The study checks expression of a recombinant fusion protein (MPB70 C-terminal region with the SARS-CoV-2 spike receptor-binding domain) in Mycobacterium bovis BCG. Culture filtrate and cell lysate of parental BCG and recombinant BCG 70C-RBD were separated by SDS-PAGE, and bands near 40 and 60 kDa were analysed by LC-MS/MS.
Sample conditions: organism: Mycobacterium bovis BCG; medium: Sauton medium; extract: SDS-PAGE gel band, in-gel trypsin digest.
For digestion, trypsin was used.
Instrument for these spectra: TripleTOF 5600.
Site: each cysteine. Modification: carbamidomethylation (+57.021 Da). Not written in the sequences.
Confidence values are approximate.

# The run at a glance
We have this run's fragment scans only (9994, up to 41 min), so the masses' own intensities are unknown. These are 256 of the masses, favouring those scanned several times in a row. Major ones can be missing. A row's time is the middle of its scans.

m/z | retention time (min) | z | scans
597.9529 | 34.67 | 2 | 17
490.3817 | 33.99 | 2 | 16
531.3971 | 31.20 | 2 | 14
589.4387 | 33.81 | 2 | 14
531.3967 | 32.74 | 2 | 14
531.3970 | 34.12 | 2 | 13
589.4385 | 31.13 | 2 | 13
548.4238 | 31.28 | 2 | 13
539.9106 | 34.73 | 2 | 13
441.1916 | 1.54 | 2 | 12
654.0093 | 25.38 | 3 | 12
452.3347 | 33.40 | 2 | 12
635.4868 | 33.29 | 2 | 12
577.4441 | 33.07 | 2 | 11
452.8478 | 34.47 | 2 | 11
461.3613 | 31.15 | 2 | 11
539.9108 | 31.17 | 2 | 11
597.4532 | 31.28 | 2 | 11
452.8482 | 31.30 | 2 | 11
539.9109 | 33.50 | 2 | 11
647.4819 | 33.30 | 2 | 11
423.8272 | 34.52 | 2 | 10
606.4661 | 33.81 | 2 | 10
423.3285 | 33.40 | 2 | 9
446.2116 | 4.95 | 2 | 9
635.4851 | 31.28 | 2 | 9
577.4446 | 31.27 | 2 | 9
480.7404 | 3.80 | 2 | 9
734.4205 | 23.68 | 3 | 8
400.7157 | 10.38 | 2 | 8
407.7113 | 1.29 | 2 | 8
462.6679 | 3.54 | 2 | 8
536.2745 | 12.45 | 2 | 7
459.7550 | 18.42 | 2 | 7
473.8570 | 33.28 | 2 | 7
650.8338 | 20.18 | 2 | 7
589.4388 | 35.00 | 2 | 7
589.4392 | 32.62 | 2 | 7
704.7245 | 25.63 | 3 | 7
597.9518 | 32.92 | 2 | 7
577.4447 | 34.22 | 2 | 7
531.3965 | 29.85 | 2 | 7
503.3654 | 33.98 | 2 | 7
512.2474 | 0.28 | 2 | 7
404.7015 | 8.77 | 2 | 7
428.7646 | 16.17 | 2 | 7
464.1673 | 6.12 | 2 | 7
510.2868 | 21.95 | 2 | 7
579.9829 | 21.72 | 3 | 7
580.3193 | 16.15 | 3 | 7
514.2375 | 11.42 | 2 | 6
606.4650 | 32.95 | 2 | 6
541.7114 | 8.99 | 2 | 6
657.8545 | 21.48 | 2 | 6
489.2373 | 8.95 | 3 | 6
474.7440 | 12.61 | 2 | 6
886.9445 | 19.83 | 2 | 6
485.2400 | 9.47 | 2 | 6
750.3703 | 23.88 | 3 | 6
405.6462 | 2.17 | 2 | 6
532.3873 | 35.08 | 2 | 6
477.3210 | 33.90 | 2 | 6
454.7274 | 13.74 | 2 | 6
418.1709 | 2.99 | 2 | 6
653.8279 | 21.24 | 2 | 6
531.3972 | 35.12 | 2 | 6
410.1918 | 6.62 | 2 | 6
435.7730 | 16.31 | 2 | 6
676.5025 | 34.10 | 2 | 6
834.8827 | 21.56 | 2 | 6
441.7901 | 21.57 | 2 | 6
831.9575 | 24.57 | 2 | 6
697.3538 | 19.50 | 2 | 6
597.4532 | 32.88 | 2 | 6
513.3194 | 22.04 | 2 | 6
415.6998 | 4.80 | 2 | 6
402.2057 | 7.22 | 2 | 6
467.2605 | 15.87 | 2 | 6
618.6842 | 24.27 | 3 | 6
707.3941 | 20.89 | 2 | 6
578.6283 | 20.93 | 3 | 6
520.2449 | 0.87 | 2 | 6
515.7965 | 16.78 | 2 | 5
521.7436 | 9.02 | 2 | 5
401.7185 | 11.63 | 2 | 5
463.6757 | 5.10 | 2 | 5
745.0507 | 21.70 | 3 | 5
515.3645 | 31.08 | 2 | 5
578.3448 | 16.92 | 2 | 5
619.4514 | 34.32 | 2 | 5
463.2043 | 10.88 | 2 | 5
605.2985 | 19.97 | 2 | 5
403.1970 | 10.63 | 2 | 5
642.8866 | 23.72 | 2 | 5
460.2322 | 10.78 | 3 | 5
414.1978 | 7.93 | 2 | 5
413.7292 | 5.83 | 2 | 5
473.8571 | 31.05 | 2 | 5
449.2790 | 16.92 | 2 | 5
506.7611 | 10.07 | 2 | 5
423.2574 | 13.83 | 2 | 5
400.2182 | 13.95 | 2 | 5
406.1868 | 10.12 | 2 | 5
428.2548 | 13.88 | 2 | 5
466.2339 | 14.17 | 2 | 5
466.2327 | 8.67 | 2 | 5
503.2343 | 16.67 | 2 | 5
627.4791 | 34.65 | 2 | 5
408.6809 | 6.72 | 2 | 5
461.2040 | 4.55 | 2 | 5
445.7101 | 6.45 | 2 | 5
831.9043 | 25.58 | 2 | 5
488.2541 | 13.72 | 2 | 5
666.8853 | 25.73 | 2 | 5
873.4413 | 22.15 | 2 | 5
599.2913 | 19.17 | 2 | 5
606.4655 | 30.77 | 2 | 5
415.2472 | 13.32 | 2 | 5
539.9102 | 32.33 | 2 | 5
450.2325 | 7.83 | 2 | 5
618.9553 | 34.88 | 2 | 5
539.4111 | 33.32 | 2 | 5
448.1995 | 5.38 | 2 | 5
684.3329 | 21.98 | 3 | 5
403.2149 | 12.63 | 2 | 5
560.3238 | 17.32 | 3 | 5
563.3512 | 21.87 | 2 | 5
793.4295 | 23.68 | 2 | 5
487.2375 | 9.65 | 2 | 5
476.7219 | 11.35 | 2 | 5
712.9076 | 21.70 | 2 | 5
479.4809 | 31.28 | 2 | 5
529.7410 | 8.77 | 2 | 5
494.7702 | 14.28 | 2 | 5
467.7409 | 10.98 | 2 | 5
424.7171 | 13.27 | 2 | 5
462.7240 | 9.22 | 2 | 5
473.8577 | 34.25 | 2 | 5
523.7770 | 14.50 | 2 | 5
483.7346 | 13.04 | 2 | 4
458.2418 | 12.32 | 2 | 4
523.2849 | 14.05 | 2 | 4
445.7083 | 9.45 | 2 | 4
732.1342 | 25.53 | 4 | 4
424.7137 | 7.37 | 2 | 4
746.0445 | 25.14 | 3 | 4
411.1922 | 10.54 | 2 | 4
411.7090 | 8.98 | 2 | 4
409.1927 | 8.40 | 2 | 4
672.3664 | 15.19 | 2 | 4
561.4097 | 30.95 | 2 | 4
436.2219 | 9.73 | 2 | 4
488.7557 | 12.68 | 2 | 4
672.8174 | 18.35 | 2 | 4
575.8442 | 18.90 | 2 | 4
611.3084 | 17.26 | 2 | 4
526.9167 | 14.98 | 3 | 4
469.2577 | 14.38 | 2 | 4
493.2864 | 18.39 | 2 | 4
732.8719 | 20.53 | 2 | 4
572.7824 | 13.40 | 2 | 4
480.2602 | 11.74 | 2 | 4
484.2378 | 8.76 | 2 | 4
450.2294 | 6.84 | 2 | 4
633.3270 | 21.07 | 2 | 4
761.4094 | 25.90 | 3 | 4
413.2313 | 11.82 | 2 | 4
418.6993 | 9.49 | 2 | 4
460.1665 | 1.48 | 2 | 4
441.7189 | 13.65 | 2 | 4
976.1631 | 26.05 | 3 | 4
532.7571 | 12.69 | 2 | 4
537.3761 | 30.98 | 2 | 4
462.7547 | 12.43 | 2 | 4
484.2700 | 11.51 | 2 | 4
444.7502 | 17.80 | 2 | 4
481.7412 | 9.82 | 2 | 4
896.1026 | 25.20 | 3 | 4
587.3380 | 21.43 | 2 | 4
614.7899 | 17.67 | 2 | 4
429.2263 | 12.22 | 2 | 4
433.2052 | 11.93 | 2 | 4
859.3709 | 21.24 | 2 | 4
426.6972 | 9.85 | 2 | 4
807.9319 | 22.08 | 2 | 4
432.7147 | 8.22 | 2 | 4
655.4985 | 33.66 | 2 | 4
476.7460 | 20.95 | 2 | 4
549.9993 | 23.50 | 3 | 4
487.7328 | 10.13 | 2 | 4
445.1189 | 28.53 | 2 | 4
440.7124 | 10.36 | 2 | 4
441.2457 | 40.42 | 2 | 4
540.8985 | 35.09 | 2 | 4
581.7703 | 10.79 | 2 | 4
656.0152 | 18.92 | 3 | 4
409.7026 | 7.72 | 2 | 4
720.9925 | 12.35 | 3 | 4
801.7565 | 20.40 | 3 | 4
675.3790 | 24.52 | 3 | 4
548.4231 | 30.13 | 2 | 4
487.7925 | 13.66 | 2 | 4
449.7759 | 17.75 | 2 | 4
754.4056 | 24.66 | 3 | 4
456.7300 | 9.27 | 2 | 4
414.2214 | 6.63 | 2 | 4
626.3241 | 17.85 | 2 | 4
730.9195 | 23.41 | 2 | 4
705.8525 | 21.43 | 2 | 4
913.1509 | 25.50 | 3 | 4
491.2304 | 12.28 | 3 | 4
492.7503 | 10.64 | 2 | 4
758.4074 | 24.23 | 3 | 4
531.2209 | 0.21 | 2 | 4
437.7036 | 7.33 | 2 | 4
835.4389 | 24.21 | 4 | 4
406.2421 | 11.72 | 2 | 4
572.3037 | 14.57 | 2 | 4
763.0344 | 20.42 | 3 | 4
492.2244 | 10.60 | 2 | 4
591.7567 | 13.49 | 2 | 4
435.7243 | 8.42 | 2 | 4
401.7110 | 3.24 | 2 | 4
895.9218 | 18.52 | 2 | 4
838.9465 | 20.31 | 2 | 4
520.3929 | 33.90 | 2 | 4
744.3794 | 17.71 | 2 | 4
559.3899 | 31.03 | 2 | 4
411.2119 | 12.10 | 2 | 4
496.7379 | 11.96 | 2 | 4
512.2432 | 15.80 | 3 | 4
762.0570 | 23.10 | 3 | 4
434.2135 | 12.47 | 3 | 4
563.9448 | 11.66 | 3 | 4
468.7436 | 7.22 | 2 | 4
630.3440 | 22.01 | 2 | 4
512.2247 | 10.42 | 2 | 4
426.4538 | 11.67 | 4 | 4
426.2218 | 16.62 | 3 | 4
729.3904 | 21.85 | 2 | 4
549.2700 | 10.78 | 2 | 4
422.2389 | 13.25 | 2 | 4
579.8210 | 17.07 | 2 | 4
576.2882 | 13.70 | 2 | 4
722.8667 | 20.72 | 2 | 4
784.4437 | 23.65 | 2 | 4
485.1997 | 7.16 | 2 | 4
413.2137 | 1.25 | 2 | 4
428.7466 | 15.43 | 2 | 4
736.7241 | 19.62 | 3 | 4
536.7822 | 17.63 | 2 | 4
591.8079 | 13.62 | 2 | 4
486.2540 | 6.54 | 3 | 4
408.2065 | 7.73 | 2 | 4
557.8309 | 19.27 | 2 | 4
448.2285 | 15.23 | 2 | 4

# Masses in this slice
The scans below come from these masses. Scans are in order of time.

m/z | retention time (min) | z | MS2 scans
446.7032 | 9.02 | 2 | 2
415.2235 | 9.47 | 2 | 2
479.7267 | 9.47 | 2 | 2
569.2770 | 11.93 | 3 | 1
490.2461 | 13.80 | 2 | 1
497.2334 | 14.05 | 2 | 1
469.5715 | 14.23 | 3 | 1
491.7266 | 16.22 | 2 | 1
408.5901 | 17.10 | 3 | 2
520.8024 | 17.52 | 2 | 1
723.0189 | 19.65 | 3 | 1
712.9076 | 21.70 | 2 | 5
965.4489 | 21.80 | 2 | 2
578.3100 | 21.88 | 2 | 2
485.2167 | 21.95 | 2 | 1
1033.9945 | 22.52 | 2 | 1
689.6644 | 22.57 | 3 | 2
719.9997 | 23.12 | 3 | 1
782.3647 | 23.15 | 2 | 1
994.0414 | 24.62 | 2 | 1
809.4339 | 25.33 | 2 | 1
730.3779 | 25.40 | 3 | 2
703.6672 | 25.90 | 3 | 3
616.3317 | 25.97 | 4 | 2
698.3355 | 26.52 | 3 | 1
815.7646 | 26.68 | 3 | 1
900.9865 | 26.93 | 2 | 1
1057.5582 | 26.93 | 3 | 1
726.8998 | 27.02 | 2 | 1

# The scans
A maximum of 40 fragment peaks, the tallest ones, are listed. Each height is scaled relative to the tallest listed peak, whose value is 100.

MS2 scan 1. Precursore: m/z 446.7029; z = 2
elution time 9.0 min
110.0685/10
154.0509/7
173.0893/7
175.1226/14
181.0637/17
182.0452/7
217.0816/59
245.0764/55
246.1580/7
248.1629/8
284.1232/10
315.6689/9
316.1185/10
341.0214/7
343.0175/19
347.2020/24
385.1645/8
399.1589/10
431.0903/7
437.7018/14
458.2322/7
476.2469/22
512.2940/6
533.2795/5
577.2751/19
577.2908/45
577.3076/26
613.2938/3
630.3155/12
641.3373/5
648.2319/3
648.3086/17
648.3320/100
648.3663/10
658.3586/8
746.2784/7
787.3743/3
Possible identities:
1. DEATETAR, very high
Fragment matches:
175.1226  y1+
246.1580  y2+
347.2020  y3+
476.2469  y4+
577.2908  y5+
648.3320  y6+
245.0764  b2+
316.1185  b3+
458.2322  y4-H2O+
630.3155  y6-H2O+
315.6689  y6-H2O++
399.1589  b4-H2O+
217.0816  a2+
437.7018  p-H2O++
173.0893  int(AT)

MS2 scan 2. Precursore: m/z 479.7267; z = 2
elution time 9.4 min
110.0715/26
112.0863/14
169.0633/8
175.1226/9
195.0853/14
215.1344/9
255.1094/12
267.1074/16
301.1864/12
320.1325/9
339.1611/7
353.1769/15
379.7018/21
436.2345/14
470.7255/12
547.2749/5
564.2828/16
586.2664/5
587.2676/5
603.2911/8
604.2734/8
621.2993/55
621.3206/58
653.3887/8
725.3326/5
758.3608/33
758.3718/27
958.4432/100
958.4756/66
Possible identities:
1. AEHGQFNR, high
Fragment matches:
175.1226  y1+
436.2345  y3+
564.2828  y4+
621.3206  y5+
758.3718  y6+
379.7018  y6++
547.2749  y4-NH3+
604.2734  y5-NH3+
320.1325  b3-H2O+
470.7255  p-H2O++
110.0715  imm(H)
112.0863  imm(R-NH3)

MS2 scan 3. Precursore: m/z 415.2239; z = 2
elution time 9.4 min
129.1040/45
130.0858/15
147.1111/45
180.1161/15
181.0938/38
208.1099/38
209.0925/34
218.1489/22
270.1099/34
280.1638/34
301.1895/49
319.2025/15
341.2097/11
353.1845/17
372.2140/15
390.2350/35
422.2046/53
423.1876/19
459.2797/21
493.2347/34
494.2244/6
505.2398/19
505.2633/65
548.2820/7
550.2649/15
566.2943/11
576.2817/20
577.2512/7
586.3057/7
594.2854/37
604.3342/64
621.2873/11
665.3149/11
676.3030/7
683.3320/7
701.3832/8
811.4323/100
Possible identities:
1. QPVDATAK, very high
Fragment matches:
147.1111  y1+
218.1489  y2+
319.2025  y3+
390.2350  y4+
505.2633  y5+
604.3342  y6+
701.3832  y7+
683.3320  b7+
129.1040  y1-H2O+
130.0858  y1-NH3+
301.1895  y3-H2O+
372.2140  y4-H2O+
586.3057  y6-H2O+
208.1099  b2-H2O+
209.0925  b2-NH3+
422.2046  b4-H2O+
423.1876  b4-NH3+
493.2347  b5-H2O+
494.2244  b5-NH3+
594.2854  b6-H2O+
665.3149  b7-H2O+

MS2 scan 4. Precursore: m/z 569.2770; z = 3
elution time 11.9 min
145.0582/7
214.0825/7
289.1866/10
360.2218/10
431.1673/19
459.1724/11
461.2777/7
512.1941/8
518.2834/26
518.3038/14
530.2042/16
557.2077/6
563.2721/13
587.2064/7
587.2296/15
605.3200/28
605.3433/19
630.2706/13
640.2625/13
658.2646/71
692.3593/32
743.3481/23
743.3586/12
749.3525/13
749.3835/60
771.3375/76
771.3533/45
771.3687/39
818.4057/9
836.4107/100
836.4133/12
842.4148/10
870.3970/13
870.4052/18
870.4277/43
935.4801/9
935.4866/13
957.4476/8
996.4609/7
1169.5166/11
Possible identities:
1. TM(diox)GHAGAIVSGSSGTAAAK, high
Fragment matches:
289.1866  y3+
360.2218  y4+
461.2777  y5+
518.2834  y6+
605.3200  y7+
692.3593  y8+
749.3835  y9+
836.4107  y10+
935.4801  y11+
459.1724  b4+
530.2042  b5+
587.2296  b6+
658.2646  b7+
771.3375  b8+
870.4052  b9+
957.4476  b10+
818.4057  y10-H2O+
512.1941  b5-H2O+
640.2625  b7-H2O+
996.4609  b11-H2O+
771.3533  b18-H2O++
431.1673  a4+
630.2706  a7+
743.3481  a8+
842.4148  a9+
563.2721  p-H2O+++
145.0582  int(SG)

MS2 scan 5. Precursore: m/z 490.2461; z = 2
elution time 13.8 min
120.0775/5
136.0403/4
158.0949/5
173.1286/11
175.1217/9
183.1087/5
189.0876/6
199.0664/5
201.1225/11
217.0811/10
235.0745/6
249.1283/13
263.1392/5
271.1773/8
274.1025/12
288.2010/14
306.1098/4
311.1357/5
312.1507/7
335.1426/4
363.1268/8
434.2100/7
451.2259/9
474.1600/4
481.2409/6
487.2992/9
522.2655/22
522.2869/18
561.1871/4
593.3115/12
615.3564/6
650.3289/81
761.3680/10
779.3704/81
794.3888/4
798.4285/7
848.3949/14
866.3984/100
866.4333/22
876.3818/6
Possible identities:
1. ISEGAAM(diox)IR, high
Fragment matches:
175.1217  y1+
288.2010  y2+
451.2259  y3+
522.2655  y4+
593.3115  y5+
650.3289  y6+
779.3704  y7+
866.3984  y8+
201.1225  b2+
158.0949  y1-NH3+
271.1773  y2-NH3+
434.2100  y3-NH3+
761.3680  y7-H2O+
848.3949  y8-H2O+
183.1087  b2-H2O+
312.1507  b3-H2O+
173.1286  a2+
481.2409  p-H2O++
189.0876  int(SE-CO)
199.0664  int(SE-H2O)
217.0811  int(SE)
235.0745  int(AM(diox))
274.1025  int(SEG)
306.1098  int(AAM(diox))
363.1268  int(GAAM(diox))

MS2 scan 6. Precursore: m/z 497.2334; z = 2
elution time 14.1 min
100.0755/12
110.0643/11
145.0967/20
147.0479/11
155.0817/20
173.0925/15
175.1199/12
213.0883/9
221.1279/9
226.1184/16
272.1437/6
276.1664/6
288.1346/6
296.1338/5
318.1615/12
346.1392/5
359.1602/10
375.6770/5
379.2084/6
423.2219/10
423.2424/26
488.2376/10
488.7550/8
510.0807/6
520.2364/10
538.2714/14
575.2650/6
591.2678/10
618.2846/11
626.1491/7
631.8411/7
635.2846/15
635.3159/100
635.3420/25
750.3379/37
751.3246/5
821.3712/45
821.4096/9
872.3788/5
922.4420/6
Possible identities:
1. ATADPDTFR, very high
Fragment matches:
175.1199  y1+
423.2424  y3+
538.2714  y4+
635.3159  y5+
318.1615  y5++
750.3379  y6+
375.6770  y6++
821.3712  y7+
922.4420  y8+
173.0925  b2+
359.1602  b4+
520.2364  y4-H2O+
618.2846  y5-NH3+
155.0817  b2-H2O+
226.1184  b3-H2O+
145.0967  a2+
488.2376  p-H2O++
213.0883  int(DP)

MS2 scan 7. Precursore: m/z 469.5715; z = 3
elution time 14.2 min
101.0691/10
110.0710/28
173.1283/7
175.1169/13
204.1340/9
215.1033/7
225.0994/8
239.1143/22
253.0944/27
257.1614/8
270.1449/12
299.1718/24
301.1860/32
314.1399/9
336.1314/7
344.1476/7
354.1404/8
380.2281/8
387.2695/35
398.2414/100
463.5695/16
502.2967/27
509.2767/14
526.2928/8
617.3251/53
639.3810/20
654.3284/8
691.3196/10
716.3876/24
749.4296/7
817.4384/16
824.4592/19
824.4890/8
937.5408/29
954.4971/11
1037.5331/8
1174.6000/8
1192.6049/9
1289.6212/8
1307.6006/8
Possible identities:
1. VDHTHTVDDLVR, very high
Fragment matches:
175.1169  y1+
387.2695  y3+
502.2967  y4+
617.3251  y5+
716.3876  y6+
817.4384  y7+
954.4971  y8+
1192.6049  y10+
1307.6006  y11+
654.3284  y11++
215.1033  b2+
691.3196  b6+
257.1614  y2-NH3+
1037.5331  y9-H2O+
1174.6000  y10-H2O+
1289.6212  y11-H2O+
463.5695  p-H2O+++
225.0994  int(DH-CO)
239.1143  int(HT)
253.0944  int(DH)
336.1314  int(DHT-H2O)
344.1476  int(DDL)
354.1404  int(DHT)
110.0710  imm(H)
Probable second peptide in the scan: LGQIQPPGK [z=2] - y2+ 204.1340, b3+ 299.1718, y3+ 301.1860, y4+ 398.2414, y5+ 526.2928, y6+ 639.3810, y8+ 824.4592

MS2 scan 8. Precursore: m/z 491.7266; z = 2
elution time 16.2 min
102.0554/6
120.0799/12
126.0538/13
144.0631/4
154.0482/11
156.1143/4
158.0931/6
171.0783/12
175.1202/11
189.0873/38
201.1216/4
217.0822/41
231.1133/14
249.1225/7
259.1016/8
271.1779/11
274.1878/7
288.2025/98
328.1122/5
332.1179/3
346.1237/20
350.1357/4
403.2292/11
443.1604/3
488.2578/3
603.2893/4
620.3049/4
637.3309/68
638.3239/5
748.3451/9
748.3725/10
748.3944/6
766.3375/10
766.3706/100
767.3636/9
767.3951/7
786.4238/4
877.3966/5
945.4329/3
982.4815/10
Possible identities:
1. SEEFSDLR, very high
Fragment matches:
175.1202  y1+
288.2025  y2+
403.2292  y3+
637.3309  y5+
766.3706  y6+
217.0822  b2+
346.1237  b3+
158.0931  y1-NH3+
271.1779  y2-NH3+
620.3049  y5-NH3+
877.3966  y7-H2O+
328.1122  b3-H2O+
189.0873  a2+
332.1179  int(FSD-H2O)
350.1357  int(FSD)
102.0554  imm(E)
120.0799  imm(F)
638.3239  y5+ iso1
767.3636  y6+ iso1

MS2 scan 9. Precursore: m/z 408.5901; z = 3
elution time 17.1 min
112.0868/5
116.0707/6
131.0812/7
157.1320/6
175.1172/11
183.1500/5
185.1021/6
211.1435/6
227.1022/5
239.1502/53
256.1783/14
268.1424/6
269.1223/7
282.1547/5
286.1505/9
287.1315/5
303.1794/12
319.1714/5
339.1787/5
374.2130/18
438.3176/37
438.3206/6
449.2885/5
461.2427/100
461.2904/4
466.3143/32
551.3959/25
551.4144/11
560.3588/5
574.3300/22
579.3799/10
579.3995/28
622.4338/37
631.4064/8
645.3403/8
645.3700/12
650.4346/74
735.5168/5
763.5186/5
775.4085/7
Possible identities:
1. VRPLLAISAQR, very high
Fragment matches:
175.1172  y1+
303.1794  y2+
374.2130  y3+
461.2427  y4+
574.3300  y5+
645.3700  y6+
256.1783  b2+
466.3143  b4+
579.3995  b5+
650.4346  b6+
763.5186  b7+
461.2904  b9++
286.1505  y2-NH3+
239.1502  b2-NH3+
449.2885  b4-NH3+
438.3176  a4+
551.3959  a5+
622.4338  a6+
735.5168  a7+
183.1500  int(PL-CO)
211.1435  int(PL)
269.1223  int(SAQ-H2O)
287.1315  int(SAQ)
112.0868  imm(R-NH3)

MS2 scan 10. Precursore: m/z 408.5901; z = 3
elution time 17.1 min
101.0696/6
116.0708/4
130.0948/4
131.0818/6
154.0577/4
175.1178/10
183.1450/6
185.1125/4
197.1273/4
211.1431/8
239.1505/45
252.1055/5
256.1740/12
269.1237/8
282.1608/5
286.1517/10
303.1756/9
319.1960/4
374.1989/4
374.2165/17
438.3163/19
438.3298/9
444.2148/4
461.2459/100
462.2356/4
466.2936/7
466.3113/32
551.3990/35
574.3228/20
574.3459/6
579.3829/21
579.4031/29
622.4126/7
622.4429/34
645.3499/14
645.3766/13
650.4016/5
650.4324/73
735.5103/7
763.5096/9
Same precursor as scan 9 and at about the same time. The peaks in common include that scan's b6+, b7+, y1+, y2+, y3+, y4+, y5+ and y6+.
Possible identities:
1. VRPLLAISAQR, very high
Fragment matches:
175.1178  y1+
303.1756  y2+
374.2165  y3+
461.2459  y4+
574.3228  y5+
645.3766  y6+
256.1740  b2+
466.3113  b4+
579.4031  b5+
650.4324  b6+
763.5096  b7+
286.1517  y2-NH3+
444.2148  y4-NH3+
239.1505  b2-NH3+
438.3163  a4+
551.3990  a5+
622.4429  a6+
735.5103  a7+
183.1450  int(PL-CO)
211.1431  int(PL)
101.0696  imm(Q)

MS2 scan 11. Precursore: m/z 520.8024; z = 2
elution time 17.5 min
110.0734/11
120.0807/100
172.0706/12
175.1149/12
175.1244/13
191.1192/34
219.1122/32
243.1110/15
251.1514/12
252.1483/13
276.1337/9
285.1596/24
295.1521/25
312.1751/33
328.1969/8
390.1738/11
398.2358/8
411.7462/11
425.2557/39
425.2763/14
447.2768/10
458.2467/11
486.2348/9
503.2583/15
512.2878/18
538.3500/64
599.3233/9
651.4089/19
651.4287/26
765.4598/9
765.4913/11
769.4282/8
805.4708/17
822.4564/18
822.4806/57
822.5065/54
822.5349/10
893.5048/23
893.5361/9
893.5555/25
Possible identities:
1. FAGNLLIHR, very high
Fragment matches:
175.1149  y1+
312.1751  y2+
425.2557  y3+
538.3500  y4+
651.4287  y5+
765.4598  y6+
822.5065  y7+
411.7462  y7++
893.5361  y8+
447.2768  y8++
219.1122  b2+
276.1337  b3+
390.1738  b4+
503.2583  b5+
295.1521  y2-NH3+
805.4708  y7-NH3+
486.2348  b5-NH3+
599.3233  b6-NH3+
191.1192  a2+
512.2878  p-NH3++
172.0706  int(GN)
243.1110  int(AGN)
251.1514  int(IH)
285.1596  int(GNL)
398.2358  int(GNLL)
110.0734  imm(H)
120.0807  imm(F)

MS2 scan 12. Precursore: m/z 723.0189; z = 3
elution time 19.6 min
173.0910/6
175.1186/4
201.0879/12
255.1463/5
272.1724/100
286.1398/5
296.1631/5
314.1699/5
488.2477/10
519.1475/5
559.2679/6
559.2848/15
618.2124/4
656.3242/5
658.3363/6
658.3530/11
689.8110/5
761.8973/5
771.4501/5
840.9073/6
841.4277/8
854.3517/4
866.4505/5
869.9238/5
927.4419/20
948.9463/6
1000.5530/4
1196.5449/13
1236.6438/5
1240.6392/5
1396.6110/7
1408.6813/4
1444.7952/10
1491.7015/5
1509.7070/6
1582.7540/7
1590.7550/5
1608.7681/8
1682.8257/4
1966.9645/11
Possible identities:
1. EALN(deam)GCDAVVHSAALVATDPR, very high
Fragment matches:
175.1186  y1+
272.1724  y2+
488.2477  y4+
559.2848  y5+
658.3530  y6+
771.4501  y7+
1000.5530  y10+
1236.6438  y12+
841.4277  y16++
869.9238  y17++
927.4419  y18++
1966.9645  y19+
656.3242  y19+++
201.0879  b2+
314.1699  b3+
1396.6110  b14+
1509.7070  b15+
1608.7681  b16+
255.1463  y2-NH3+
296.1631  b3-H2O+
689.8110  b14-H2O++
1491.7015  b15-H2O+
1590.7550  b16-H2O+
173.0910  a2+
286.1398  int(LN(deam)G)

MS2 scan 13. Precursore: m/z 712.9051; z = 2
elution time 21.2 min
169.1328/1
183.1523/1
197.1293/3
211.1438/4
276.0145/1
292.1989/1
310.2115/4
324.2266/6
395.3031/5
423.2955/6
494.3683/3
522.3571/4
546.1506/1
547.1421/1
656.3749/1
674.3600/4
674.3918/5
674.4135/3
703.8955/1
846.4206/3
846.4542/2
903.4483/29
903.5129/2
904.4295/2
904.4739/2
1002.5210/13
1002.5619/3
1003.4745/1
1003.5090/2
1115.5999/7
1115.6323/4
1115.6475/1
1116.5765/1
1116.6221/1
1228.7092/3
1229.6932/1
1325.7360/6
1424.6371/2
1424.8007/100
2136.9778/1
Possible identities:
1. VPLLVGGN(deam)GTEVLR, very high
Fragment matches:
674.3918  y6+
846.4206  y8+
903.4483  y9+
1002.5210  y10+
1115.5999  y11+
1325.7360  y13+
197.1293  b2+
310.2115  b3+
423.2955  b4+
522.3571  b5+
656.3749  y6-H2O+
292.1989  b3-H2O+
169.1328  a2+
395.3031  a4+
494.3683  a5+
703.8955  p-H2O++
1424.8007  p+
324.2266  int(PLL)
1003.5090  y10+ iso1

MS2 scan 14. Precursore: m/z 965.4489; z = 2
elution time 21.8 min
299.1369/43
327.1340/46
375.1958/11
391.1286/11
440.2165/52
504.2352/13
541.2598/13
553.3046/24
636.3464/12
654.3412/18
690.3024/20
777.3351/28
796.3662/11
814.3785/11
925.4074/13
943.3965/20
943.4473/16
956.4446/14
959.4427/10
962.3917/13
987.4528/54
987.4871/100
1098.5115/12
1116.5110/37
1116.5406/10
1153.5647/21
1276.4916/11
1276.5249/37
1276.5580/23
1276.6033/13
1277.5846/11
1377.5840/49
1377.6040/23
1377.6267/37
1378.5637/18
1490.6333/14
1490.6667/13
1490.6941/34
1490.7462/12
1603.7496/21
Possible identities:
1. YYLLTCEPLSGEEAER, very high
Fragment matches:
375.1958  y3+
504.2352  y4+
690.3024  y6+
777.3351  y7+
987.4871  y9+
1116.5110  y10+
1276.5580  y11+
1377.6040  y12+
1490.6667  y13+
1603.7496  y14+
327.1340  b2+
440.2165  b3+
553.3046  b4+
654.3412  b5+
814.3785  b6+
943.4473  b7+
1153.5647  b9+
1098.5115  y10-H2O+
636.3464  b5-H2O+
796.3662  b6-H2O+
925.4074  b7-H2O+
299.1369  a2+
956.4446  p-H2O++
391.1286  int(TCE)

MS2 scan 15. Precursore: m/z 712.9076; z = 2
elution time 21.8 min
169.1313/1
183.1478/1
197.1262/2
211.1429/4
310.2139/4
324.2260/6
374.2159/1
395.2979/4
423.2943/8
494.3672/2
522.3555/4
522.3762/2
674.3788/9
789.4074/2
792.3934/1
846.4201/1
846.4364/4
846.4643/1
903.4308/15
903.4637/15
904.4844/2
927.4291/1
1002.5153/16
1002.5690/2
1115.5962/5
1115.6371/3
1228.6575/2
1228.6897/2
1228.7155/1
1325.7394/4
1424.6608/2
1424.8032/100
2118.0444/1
The same precursor as scan 13. Shared peaks include scan 13's b4+, b5+, y6+, y8+, y9+, y10+, y11+ and y13+.
Possible identities:
1. VPLLVGGN(deam)GTEVLR, very high
Fragment matches:
674.3788  y6+
789.4074  y7+
846.4364  y8+
903.4637  y9+
1002.5153  y10+
1115.5962  y11+
1228.6897  y12+
1325.7394  y13+
197.1262  b2+
310.2139  b3+
423.2943  b4+
522.3555  b5+
169.1313  a2+
395.2979  a4+
494.3672  a5+
1424.8032  p+
324.2260  int(PLL)

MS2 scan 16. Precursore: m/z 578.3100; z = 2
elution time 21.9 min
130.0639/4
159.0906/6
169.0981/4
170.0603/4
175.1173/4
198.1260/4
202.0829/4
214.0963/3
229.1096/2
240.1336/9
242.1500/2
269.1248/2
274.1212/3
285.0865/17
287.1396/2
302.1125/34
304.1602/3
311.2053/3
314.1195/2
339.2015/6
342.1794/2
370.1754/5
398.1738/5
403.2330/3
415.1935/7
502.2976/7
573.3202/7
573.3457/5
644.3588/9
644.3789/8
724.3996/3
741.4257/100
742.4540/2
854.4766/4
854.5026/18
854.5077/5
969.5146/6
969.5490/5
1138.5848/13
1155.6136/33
Possible identities:
1. WDLPAAVVER, very high
Fragment matches:
175.1173  y1+
304.1602  y2+
403.2330  y3+
502.2976  y4+
573.3457  y5+
644.3789  y6+
741.4257  y7+
854.5077  y8+
969.5490  y9+
302.1125  b2+
415.1935  b3+
287.1396  y2-NH3+
724.3996  y7-NH3+
274.1212  a2+
1155.6136  p+
169.0981  int(PA)
240.1336  int(PAA)
242.1500  int(AAV)
339.2015  int(PAAV)
159.0906  imm(W)

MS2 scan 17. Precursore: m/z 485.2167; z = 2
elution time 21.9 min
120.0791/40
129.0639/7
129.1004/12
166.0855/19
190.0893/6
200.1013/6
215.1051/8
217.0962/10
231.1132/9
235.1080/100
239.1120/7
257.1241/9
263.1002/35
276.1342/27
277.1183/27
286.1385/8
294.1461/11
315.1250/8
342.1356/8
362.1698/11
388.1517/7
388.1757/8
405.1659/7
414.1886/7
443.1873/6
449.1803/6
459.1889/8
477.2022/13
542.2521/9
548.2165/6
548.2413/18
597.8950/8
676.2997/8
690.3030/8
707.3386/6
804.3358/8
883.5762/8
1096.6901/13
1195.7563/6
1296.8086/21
Possible identities:
1. DFVDAQQF, very high
Fragment matches:
166.0855  y1+
294.1461  y2+
707.3386  y6+
263.1002  b2+
362.1698  b3+
477.2022  b4+
548.2413  b5+
676.2997  b6+
804.3358  b7+
276.1342  y2-H2O+
277.1183  y2-NH3+
405.1659  y3-NH3+
690.3030  y6-NH3+
459.1889  b4-H2O+
235.1080  a2+
200.1013  int(AQ)
215.1051  int(VD)
257.1241  int(QQ)
286.1385  int(VDA)
443.1873  int(DAQQ)
120.0791  imm(F)

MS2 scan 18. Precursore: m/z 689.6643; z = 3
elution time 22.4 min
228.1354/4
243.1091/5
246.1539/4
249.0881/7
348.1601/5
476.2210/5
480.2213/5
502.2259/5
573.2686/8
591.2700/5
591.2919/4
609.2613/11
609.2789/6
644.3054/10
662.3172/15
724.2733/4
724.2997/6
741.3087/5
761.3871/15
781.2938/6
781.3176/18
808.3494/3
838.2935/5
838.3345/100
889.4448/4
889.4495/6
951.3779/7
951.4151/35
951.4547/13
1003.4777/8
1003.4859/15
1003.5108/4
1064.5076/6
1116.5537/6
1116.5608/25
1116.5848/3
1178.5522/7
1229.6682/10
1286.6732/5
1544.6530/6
Possible identities:
1. TM(ox)VATAAVQNLLGGDEAM(diox)AR, high
Fragment matches:
246.1539  y2+
480.2213  y4+
609.2613  y5+
724.2997  y6+
781.3176  y7+
838.3345  y8+
951.4151  y9+
476.2210  y9++
1064.5076  y10+
1178.5522  y11+
249.0881  b2+
348.1601  b3+
591.2700  b6+
662.3172  b7+
761.3871  b8+
889.4448  b9+
1003.4859  b10+
1116.5608  b11+
1229.6682  b12+
1286.6732  b13+
502.2259  b5-H2O+
573.2686  b6-H2O+
644.3054  b7-H2O+
228.1354  int(VQ)
243.1091  int(QN)

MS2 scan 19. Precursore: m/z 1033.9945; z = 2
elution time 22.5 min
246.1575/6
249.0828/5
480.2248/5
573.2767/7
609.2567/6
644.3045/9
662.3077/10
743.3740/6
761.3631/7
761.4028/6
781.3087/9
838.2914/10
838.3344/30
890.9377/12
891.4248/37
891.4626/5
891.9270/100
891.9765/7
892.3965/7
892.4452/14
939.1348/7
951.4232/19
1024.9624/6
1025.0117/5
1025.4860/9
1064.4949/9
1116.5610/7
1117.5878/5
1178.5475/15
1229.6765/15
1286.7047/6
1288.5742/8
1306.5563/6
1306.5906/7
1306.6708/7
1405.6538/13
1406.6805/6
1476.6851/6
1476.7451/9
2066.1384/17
The same neutral mass as scan 18, in a different charge state and at about the same time. Recurring here: that scan's y2+, y4+, y5+, y7+, y8+, y9+, y10+ and y11+.
Possible identities:
1. TM(ox)VATAAVQNLLGGDEAM(diox)AR, high
Fragment matches:
246.1575  y2+
480.2248  y4+
609.2567  y5+
781.3087  y7+
838.3344  y8+
951.4232  y9+
1064.4949  y10+
1178.5475  y11+
1306.5906  y12+
1405.6538  y13+
1476.6851  y14+
249.0828  b2+
662.3077  b7+
761.4028  b8+
1116.5610  b11+
1229.6765  b12+
1286.7047  b13+
1288.5742  y12-H2O+
573.2767  b6-H2O+
644.3045  b7-H2O+
743.3740  b8-H2O+
1025.0117  p-H2O++
1025.4860  p-NH3++
1406.6805  y13+ iso1

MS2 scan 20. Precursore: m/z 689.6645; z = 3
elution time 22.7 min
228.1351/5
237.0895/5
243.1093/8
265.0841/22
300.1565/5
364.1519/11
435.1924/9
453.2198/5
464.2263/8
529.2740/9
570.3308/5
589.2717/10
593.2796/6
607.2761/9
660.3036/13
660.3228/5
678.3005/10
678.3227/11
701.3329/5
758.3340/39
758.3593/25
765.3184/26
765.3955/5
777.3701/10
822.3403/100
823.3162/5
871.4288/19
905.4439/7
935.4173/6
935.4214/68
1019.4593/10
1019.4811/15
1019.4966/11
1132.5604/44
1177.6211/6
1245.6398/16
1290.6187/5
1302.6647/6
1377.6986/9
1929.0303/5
Possible identities:
1. TM(diox)VATAAVQNLLGGDEAM(ox)AR, high
Fragment matches:
464.2263  y4+
593.2796  y5+
765.3184  y7+
822.3403  y8+
935.4214  y9+
1290.6187  y12+
265.0841  b2+
364.1519  b3+
435.1924  b4+
607.2761  b6+
678.3227  b7+
777.3701  b8+
905.4439  b9+
1019.4811  b10+
1132.5604  b11+
1245.6398  b12+
1302.6647  b13+
529.2740  y5-CH4SO+
758.3340  y8-CH4SO+
871.4288  y9-CH4SO+
589.2717  b6-H2O+
660.3036  b7-H2O+
237.0895  a2+
228.1351  int(VQ)
243.1093  int(QN)

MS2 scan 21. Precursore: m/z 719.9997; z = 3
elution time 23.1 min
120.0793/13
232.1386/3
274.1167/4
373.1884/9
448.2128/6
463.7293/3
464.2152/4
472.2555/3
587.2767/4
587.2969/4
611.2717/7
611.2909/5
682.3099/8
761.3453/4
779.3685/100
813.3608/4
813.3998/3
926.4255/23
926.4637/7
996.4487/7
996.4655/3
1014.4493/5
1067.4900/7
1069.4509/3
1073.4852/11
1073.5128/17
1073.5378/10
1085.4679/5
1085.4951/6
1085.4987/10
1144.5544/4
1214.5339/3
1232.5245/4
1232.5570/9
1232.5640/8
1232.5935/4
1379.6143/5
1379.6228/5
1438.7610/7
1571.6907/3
Possible identities:
1. LCVVDPENSAFFPAYSEGR, very high
Fragment matches:
232.1386  y2+
448.2128  y4+
611.2717  y5+
682.3099  y6+
779.3685  y7+
926.4255  y8+
463.7293  y8++
1073.5128  y9+
1144.5544  y10+
1571.6907  y14+
274.1167  b2+
373.1884  b3+
472.2555  b4+
587.2767  b5+
813.3998  b7+
1014.4493  b9+
1085.4951  b10+
1232.5640  b11+
1379.6228  b12+
761.3453  y7-H2O+
996.4487  b9-H2O+
1067.4900  b10-H2O+
1214.5339  b11-H2O+
120.0793  imm(F)

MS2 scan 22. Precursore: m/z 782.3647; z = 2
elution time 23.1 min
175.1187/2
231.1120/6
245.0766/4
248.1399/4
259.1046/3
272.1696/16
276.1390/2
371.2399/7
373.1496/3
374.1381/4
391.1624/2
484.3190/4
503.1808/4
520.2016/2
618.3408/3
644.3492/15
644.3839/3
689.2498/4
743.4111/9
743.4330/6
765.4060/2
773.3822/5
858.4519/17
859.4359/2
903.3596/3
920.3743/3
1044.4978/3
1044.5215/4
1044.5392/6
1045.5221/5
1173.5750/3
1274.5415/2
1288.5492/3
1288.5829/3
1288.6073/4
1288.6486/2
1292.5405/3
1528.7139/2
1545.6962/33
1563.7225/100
Possible identities:
1. QFDEWDVCIVPR, very high
Fragment matches:
175.1187  y1+
272.1696  y2+
371.2399  y3+
484.3190  y4+
644.3492  y5+
743.4330  y6+
858.4519  y7+
1044.5215  y8+
1173.5750  y9+
1288.6073  y10+
276.1390  b2+
391.1624  b3+
520.2016  b4+
920.3743  b7+
1292.5405  b10+
259.1046  b2-NH3+
373.1496  b3-H2O+
374.1381  b3-NH3+
503.1808  b4-NH3+
689.2498  b5-NH3+
903.3596  b7-NH3+
1274.5415  b10-H2O+
248.1399  a2+
773.3822  p-H2O++
1563.7225  p+
245.0766  int(DE)

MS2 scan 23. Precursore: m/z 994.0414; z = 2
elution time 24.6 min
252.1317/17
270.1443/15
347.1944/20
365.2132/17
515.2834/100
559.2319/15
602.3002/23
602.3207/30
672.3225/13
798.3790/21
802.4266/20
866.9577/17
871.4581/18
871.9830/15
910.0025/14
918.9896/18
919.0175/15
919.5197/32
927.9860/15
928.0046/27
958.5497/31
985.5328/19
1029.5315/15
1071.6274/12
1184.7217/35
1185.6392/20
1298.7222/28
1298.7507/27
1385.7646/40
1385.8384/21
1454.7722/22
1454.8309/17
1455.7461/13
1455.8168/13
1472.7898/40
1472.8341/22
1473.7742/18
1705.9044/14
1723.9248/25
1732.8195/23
Possible identities: unknown

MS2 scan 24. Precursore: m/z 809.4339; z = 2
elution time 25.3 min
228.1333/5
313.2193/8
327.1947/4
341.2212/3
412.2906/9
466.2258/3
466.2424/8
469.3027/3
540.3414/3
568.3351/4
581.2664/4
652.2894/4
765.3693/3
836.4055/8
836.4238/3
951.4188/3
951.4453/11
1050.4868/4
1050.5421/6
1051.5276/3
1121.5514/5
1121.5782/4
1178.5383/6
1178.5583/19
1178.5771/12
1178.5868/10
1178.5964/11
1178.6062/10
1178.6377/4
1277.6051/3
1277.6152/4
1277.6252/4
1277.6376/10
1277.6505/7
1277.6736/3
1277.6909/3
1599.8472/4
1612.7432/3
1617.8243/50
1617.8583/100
Possible identities:
1. GIGLVGAVDALADAGYR, very high
Fragment matches:
466.2424  y4+
581.2664  y5+
652.2894  y6+
765.3693  y7+
836.4238  y8+
951.4453  y9+
1050.5421  y10+
1121.5514  y11+
1178.5771  y12+
1277.6505  y13+
228.1333  b3+
341.2212  b4+
568.3351  b7+
313.2193  a4+
540.3414  a7+
1617.8583  p+

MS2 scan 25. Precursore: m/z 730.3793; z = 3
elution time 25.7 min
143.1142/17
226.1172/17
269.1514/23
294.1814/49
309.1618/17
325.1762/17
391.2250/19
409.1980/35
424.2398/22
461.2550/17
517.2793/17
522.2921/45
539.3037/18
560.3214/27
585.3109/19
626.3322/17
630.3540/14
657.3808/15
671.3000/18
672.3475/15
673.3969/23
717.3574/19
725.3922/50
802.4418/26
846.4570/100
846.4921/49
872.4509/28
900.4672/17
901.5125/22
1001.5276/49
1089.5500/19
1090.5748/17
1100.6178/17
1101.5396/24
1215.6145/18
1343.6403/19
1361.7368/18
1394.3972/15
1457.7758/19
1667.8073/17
Possible identities:
1. WPAGTIVFEVDQPQVIDFK, very high
Fragment matches:
294.1814  y2+
409.1980  y3+
522.2921  y4+
846.4570  y7+
1089.5500  y9+
626.3322  b6+
725.3922  b7+
872.4509  b8+
1001.5276  b9+
1100.6178  b10+
1215.6145  b11+
1343.6403  b12+
1667.8073  b15+
226.1172  int(QP)

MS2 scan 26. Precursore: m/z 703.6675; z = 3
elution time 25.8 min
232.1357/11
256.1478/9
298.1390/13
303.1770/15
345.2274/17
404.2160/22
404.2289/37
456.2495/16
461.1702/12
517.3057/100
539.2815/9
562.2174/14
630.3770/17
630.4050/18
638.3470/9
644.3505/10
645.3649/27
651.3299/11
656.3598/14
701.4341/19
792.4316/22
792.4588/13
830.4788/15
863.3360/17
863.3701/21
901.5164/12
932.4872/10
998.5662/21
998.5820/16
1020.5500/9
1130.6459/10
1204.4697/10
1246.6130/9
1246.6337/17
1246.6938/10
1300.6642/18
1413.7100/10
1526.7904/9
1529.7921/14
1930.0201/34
Possible identities:
1. TPM(diox)TDWVPEDIFQTALGR, very low
2. TPMTDW(diox)VPEDIFQTALGR, very low
Fragment matches (first sequence):
232.1357  y2+
345.2274  y3+
517.3057  y5+
645.3649  y6+
792.4316  y7+
1020.5500  y9+
1246.6337  y11+
863.3701  b7+
1204.4697  b10+

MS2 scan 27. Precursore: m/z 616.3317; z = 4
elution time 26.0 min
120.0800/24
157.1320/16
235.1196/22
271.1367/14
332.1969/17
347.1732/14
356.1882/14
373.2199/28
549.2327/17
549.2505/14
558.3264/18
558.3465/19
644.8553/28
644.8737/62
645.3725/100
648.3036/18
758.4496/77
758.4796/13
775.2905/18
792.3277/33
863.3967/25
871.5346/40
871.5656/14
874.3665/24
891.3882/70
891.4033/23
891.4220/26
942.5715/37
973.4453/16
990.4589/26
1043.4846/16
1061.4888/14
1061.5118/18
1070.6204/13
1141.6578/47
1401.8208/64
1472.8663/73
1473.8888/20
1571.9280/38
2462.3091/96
Possible identities:
1. QDPHGEAGVVAIFAQALLSGKPTR, very high
Fragment matches:
373.2199  y3+
558.3264  y5+
645.3725  y6+
758.4496  y7+
871.5346  y8+
942.5715  y9+
1070.6204  y10+
1141.6578  y11+
644.8737  y12++
1401.8208  y13+
1472.8663  y14+
1571.9280  y15+
792.3277  b8+
891.3882  b9+
990.4589  b10+
1061.5118  b11+
356.1882  y3-NH3+
775.2905  b8-NH3+
874.3665  b9-NH3+
973.4453  b10-NH3+
1043.4846  b11-H2O+
863.3967  a9+
2462.3091  p+
235.1196  int(PH)
271.1367  int(AQA)
332.1969  int(AIF)
347.1732  int(FAQ)
549.2327  int(PHGEAG)
120.0800  imm(F)
1473.8888  y14+ iso1

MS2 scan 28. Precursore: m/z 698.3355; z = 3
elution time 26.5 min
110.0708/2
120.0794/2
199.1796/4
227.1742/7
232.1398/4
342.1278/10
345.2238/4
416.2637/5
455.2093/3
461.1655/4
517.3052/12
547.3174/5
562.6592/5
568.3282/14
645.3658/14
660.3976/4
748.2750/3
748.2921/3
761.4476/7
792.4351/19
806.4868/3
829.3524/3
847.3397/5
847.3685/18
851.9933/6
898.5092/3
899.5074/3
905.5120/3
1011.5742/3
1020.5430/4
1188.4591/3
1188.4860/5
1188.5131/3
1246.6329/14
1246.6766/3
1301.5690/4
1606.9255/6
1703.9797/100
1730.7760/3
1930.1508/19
Possible identities:
1. TPM(ox)TDWVPEDIFQTALGR, very high
Fragment matches:
232.1398  y2+
345.2238  y3+
416.2637  y4+
517.3052  y5+
645.3658  y6+
792.4351  y7+
905.5120  y8+
1020.5430  y9+
1246.6329  y11+
748.2921  b6+
847.3685  b7+
1188.4860  b10+
1301.5690  b11+
829.3524  b7-H2O+
1730.7760  b15-H2O+
342.1278  int(PED)
455.2093  int(PEDI)
461.1655  int(PM(ox)TD)
120.0794  imm(F)

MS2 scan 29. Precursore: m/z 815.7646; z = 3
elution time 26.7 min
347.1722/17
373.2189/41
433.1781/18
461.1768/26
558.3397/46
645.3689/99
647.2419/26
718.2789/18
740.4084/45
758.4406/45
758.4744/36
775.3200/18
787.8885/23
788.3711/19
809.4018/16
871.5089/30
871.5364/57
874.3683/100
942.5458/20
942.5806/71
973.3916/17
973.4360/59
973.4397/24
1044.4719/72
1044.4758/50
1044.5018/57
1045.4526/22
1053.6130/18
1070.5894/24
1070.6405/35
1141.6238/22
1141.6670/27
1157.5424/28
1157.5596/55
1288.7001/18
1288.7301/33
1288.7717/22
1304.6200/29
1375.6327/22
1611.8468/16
Relative to scan 27, this peptide measures about 17.03 Da lighter. The peaks in common include that scan's y3+, y5+, y6+, y8+, y9+, y10+ and y11+. Shifted by that mass: scan 27's b9+ to 874.3683, b10+ to 973.4360, b11+ to 1044.4758.
Possible identities:
1. (pyro)-QDPHGEAGVVAIFAQALLSGKPTR, very high
Fragment matches:
373.2189  y3+
558.3397  y5+
645.3689  y6+
871.5364  y8+
942.5806  y9+
1070.6405  y10+
1141.6670  y11+
1288.7301  y12+
740.4084  y22+++
461.1768  b4+
647.2419  b6+
718.2789  b7+
874.3683  b9+
973.4360  b10+
1044.4758  b11+
1157.5596  b12+
1304.6200  b13+
787.8885  b16++
1053.6130  y10-NH3+
433.1781  a4+
347.1722  int(FAQ)

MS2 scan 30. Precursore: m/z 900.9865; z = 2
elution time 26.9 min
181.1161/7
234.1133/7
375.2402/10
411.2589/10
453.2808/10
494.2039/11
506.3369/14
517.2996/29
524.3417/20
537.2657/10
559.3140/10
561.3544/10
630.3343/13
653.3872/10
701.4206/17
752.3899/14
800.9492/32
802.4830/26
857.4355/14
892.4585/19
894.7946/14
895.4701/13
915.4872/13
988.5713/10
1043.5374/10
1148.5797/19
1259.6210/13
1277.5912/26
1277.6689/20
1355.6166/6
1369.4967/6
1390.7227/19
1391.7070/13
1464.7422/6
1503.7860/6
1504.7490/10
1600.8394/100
Possible identities:
1. SLPLLECWTALAALSR, very high
Fragment matches:
375.2402  y3+
517.2996  y5+
701.4206  y7+
802.4830  y8+
988.5713  y9+
1148.5797  y10+
1277.6689  y11+
1390.7227  y12+
1503.7860  y13+
752.3899  y13++
1600.8394  y14+
800.9492  y14++
411.2589  b4+
524.3417  b5+
653.3872  b6+
1259.6210  y11-H2O+
630.3343  y11-H2O++
506.3369  b5-H2O+
892.4585  p-NH3++
1391.7070  y12+ iso1

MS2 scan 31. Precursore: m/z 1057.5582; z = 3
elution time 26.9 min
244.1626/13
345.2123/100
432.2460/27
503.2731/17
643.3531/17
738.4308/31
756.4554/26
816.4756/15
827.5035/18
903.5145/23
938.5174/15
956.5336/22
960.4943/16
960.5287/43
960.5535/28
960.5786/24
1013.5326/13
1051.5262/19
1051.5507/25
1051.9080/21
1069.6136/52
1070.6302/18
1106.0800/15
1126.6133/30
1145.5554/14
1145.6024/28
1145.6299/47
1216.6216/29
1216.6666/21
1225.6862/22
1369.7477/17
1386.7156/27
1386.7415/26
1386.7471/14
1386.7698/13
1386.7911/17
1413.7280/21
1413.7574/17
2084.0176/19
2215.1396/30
Possible identities:
1. EVTVLTLAEIGVESDEVGLANAGSTVLASTPK, very high
Fragment matches:
244.1626  y2+
345.2123  y3+
432.2460  y4+
503.2731  y5+
816.4756  y8+
903.5145  y9+
960.5287  y10+
1145.6024  y12+
1216.6666  y13+
1386.7698  y15+
1051.5262  y22++
2215.1396  y23+
643.3531  b6+
756.4554  b7+
827.5035  b8+
956.5336  b9+
1069.6136  b10+
1126.6133  b11+
1225.6862  b12+
1013.5326  y11-H2O+
1369.7477  y15-NH3+
2084.0176  y22-H2O+
738.4308  b7-H2O+
938.5174  b9-H2O+
1051.5507  p-H2O+++
1051.9080  p-NH3+++
1070.6302  b10+ iso1

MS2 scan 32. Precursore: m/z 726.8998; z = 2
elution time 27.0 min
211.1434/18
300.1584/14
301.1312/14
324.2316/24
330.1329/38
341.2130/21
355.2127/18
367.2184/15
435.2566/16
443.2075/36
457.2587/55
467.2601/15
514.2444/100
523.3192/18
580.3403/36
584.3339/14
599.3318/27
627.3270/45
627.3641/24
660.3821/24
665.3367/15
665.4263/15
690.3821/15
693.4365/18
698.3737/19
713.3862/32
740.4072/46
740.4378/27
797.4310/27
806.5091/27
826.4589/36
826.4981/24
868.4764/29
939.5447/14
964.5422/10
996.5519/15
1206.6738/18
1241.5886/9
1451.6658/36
Possible identities:
1. DDVLAILGAQPLID, very high
Fragment matches:
457.2587  y4+
713.3862  y7+
826.4589  y8+
939.5447  y9+
330.1329  b3+
443.2075  b4+
514.2444  b5+
627.3270  b6+
740.4072  b7+
797.4310  b8+
868.4764  b9+
996.5519  b10+
1206.6738  b12+
599.3318  a6+
211.1434  int(PL)

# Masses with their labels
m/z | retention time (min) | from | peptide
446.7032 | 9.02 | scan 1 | DEATETAR
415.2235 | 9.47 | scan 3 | QPVDATAK
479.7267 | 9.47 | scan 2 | AEHGQFNR
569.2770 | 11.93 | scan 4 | TM(diox)GHAGAIVSGSSGTAAAK
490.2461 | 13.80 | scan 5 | ISEGAAM(diox)IR
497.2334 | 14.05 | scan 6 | ATADPDTFR
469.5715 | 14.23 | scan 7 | VDHTHTVDDLVR
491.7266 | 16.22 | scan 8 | SEEFSDLR
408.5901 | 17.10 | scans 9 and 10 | VRPLLAISAQR
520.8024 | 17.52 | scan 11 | FAGNLLIHR
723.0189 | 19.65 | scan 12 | EALN(deam)GCDAVVHSAALVATDPR
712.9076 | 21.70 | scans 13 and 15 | VPLLVGGN(deam)GTEVLR
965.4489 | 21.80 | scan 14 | YYLLTCEPLSGEEAER
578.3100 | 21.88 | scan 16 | WDLPAAVVER
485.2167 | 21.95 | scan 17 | DFVDAQQF
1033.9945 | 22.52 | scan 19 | TM(ox)VATAAVQNLLGGDEAM(diox)AR
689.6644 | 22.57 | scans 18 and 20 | TM(diox)VATAAVQNLLGGDEAM(ox)AR
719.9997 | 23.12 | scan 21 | LCVVDPENSAFFPAYSEGR
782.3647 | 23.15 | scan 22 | QFDEWDVCIVPR
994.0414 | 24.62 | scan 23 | unassigned
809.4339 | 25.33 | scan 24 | GIGLVGAVDALADAGYR
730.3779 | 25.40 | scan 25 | WPAGTIVFEVDQPQVIDFK
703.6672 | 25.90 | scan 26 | TPM(diox)TDWVPEDIFQTALGR (only a guess)
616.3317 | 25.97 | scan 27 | QDPHGEAGVVAIFAQALLSGKPTR
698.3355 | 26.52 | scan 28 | TPM(ox)TDWVPEDIFQTALGR
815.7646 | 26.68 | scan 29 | (pyro)-QDPHGEAGVVAIFAQALLSGKPTR
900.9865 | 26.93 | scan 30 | SLPLLECWTALAALSR
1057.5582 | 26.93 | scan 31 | EVTVLTLAEIGVESDEVGLANAGSTVLASTPK
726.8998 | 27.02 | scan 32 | DDVLAILGAQPLID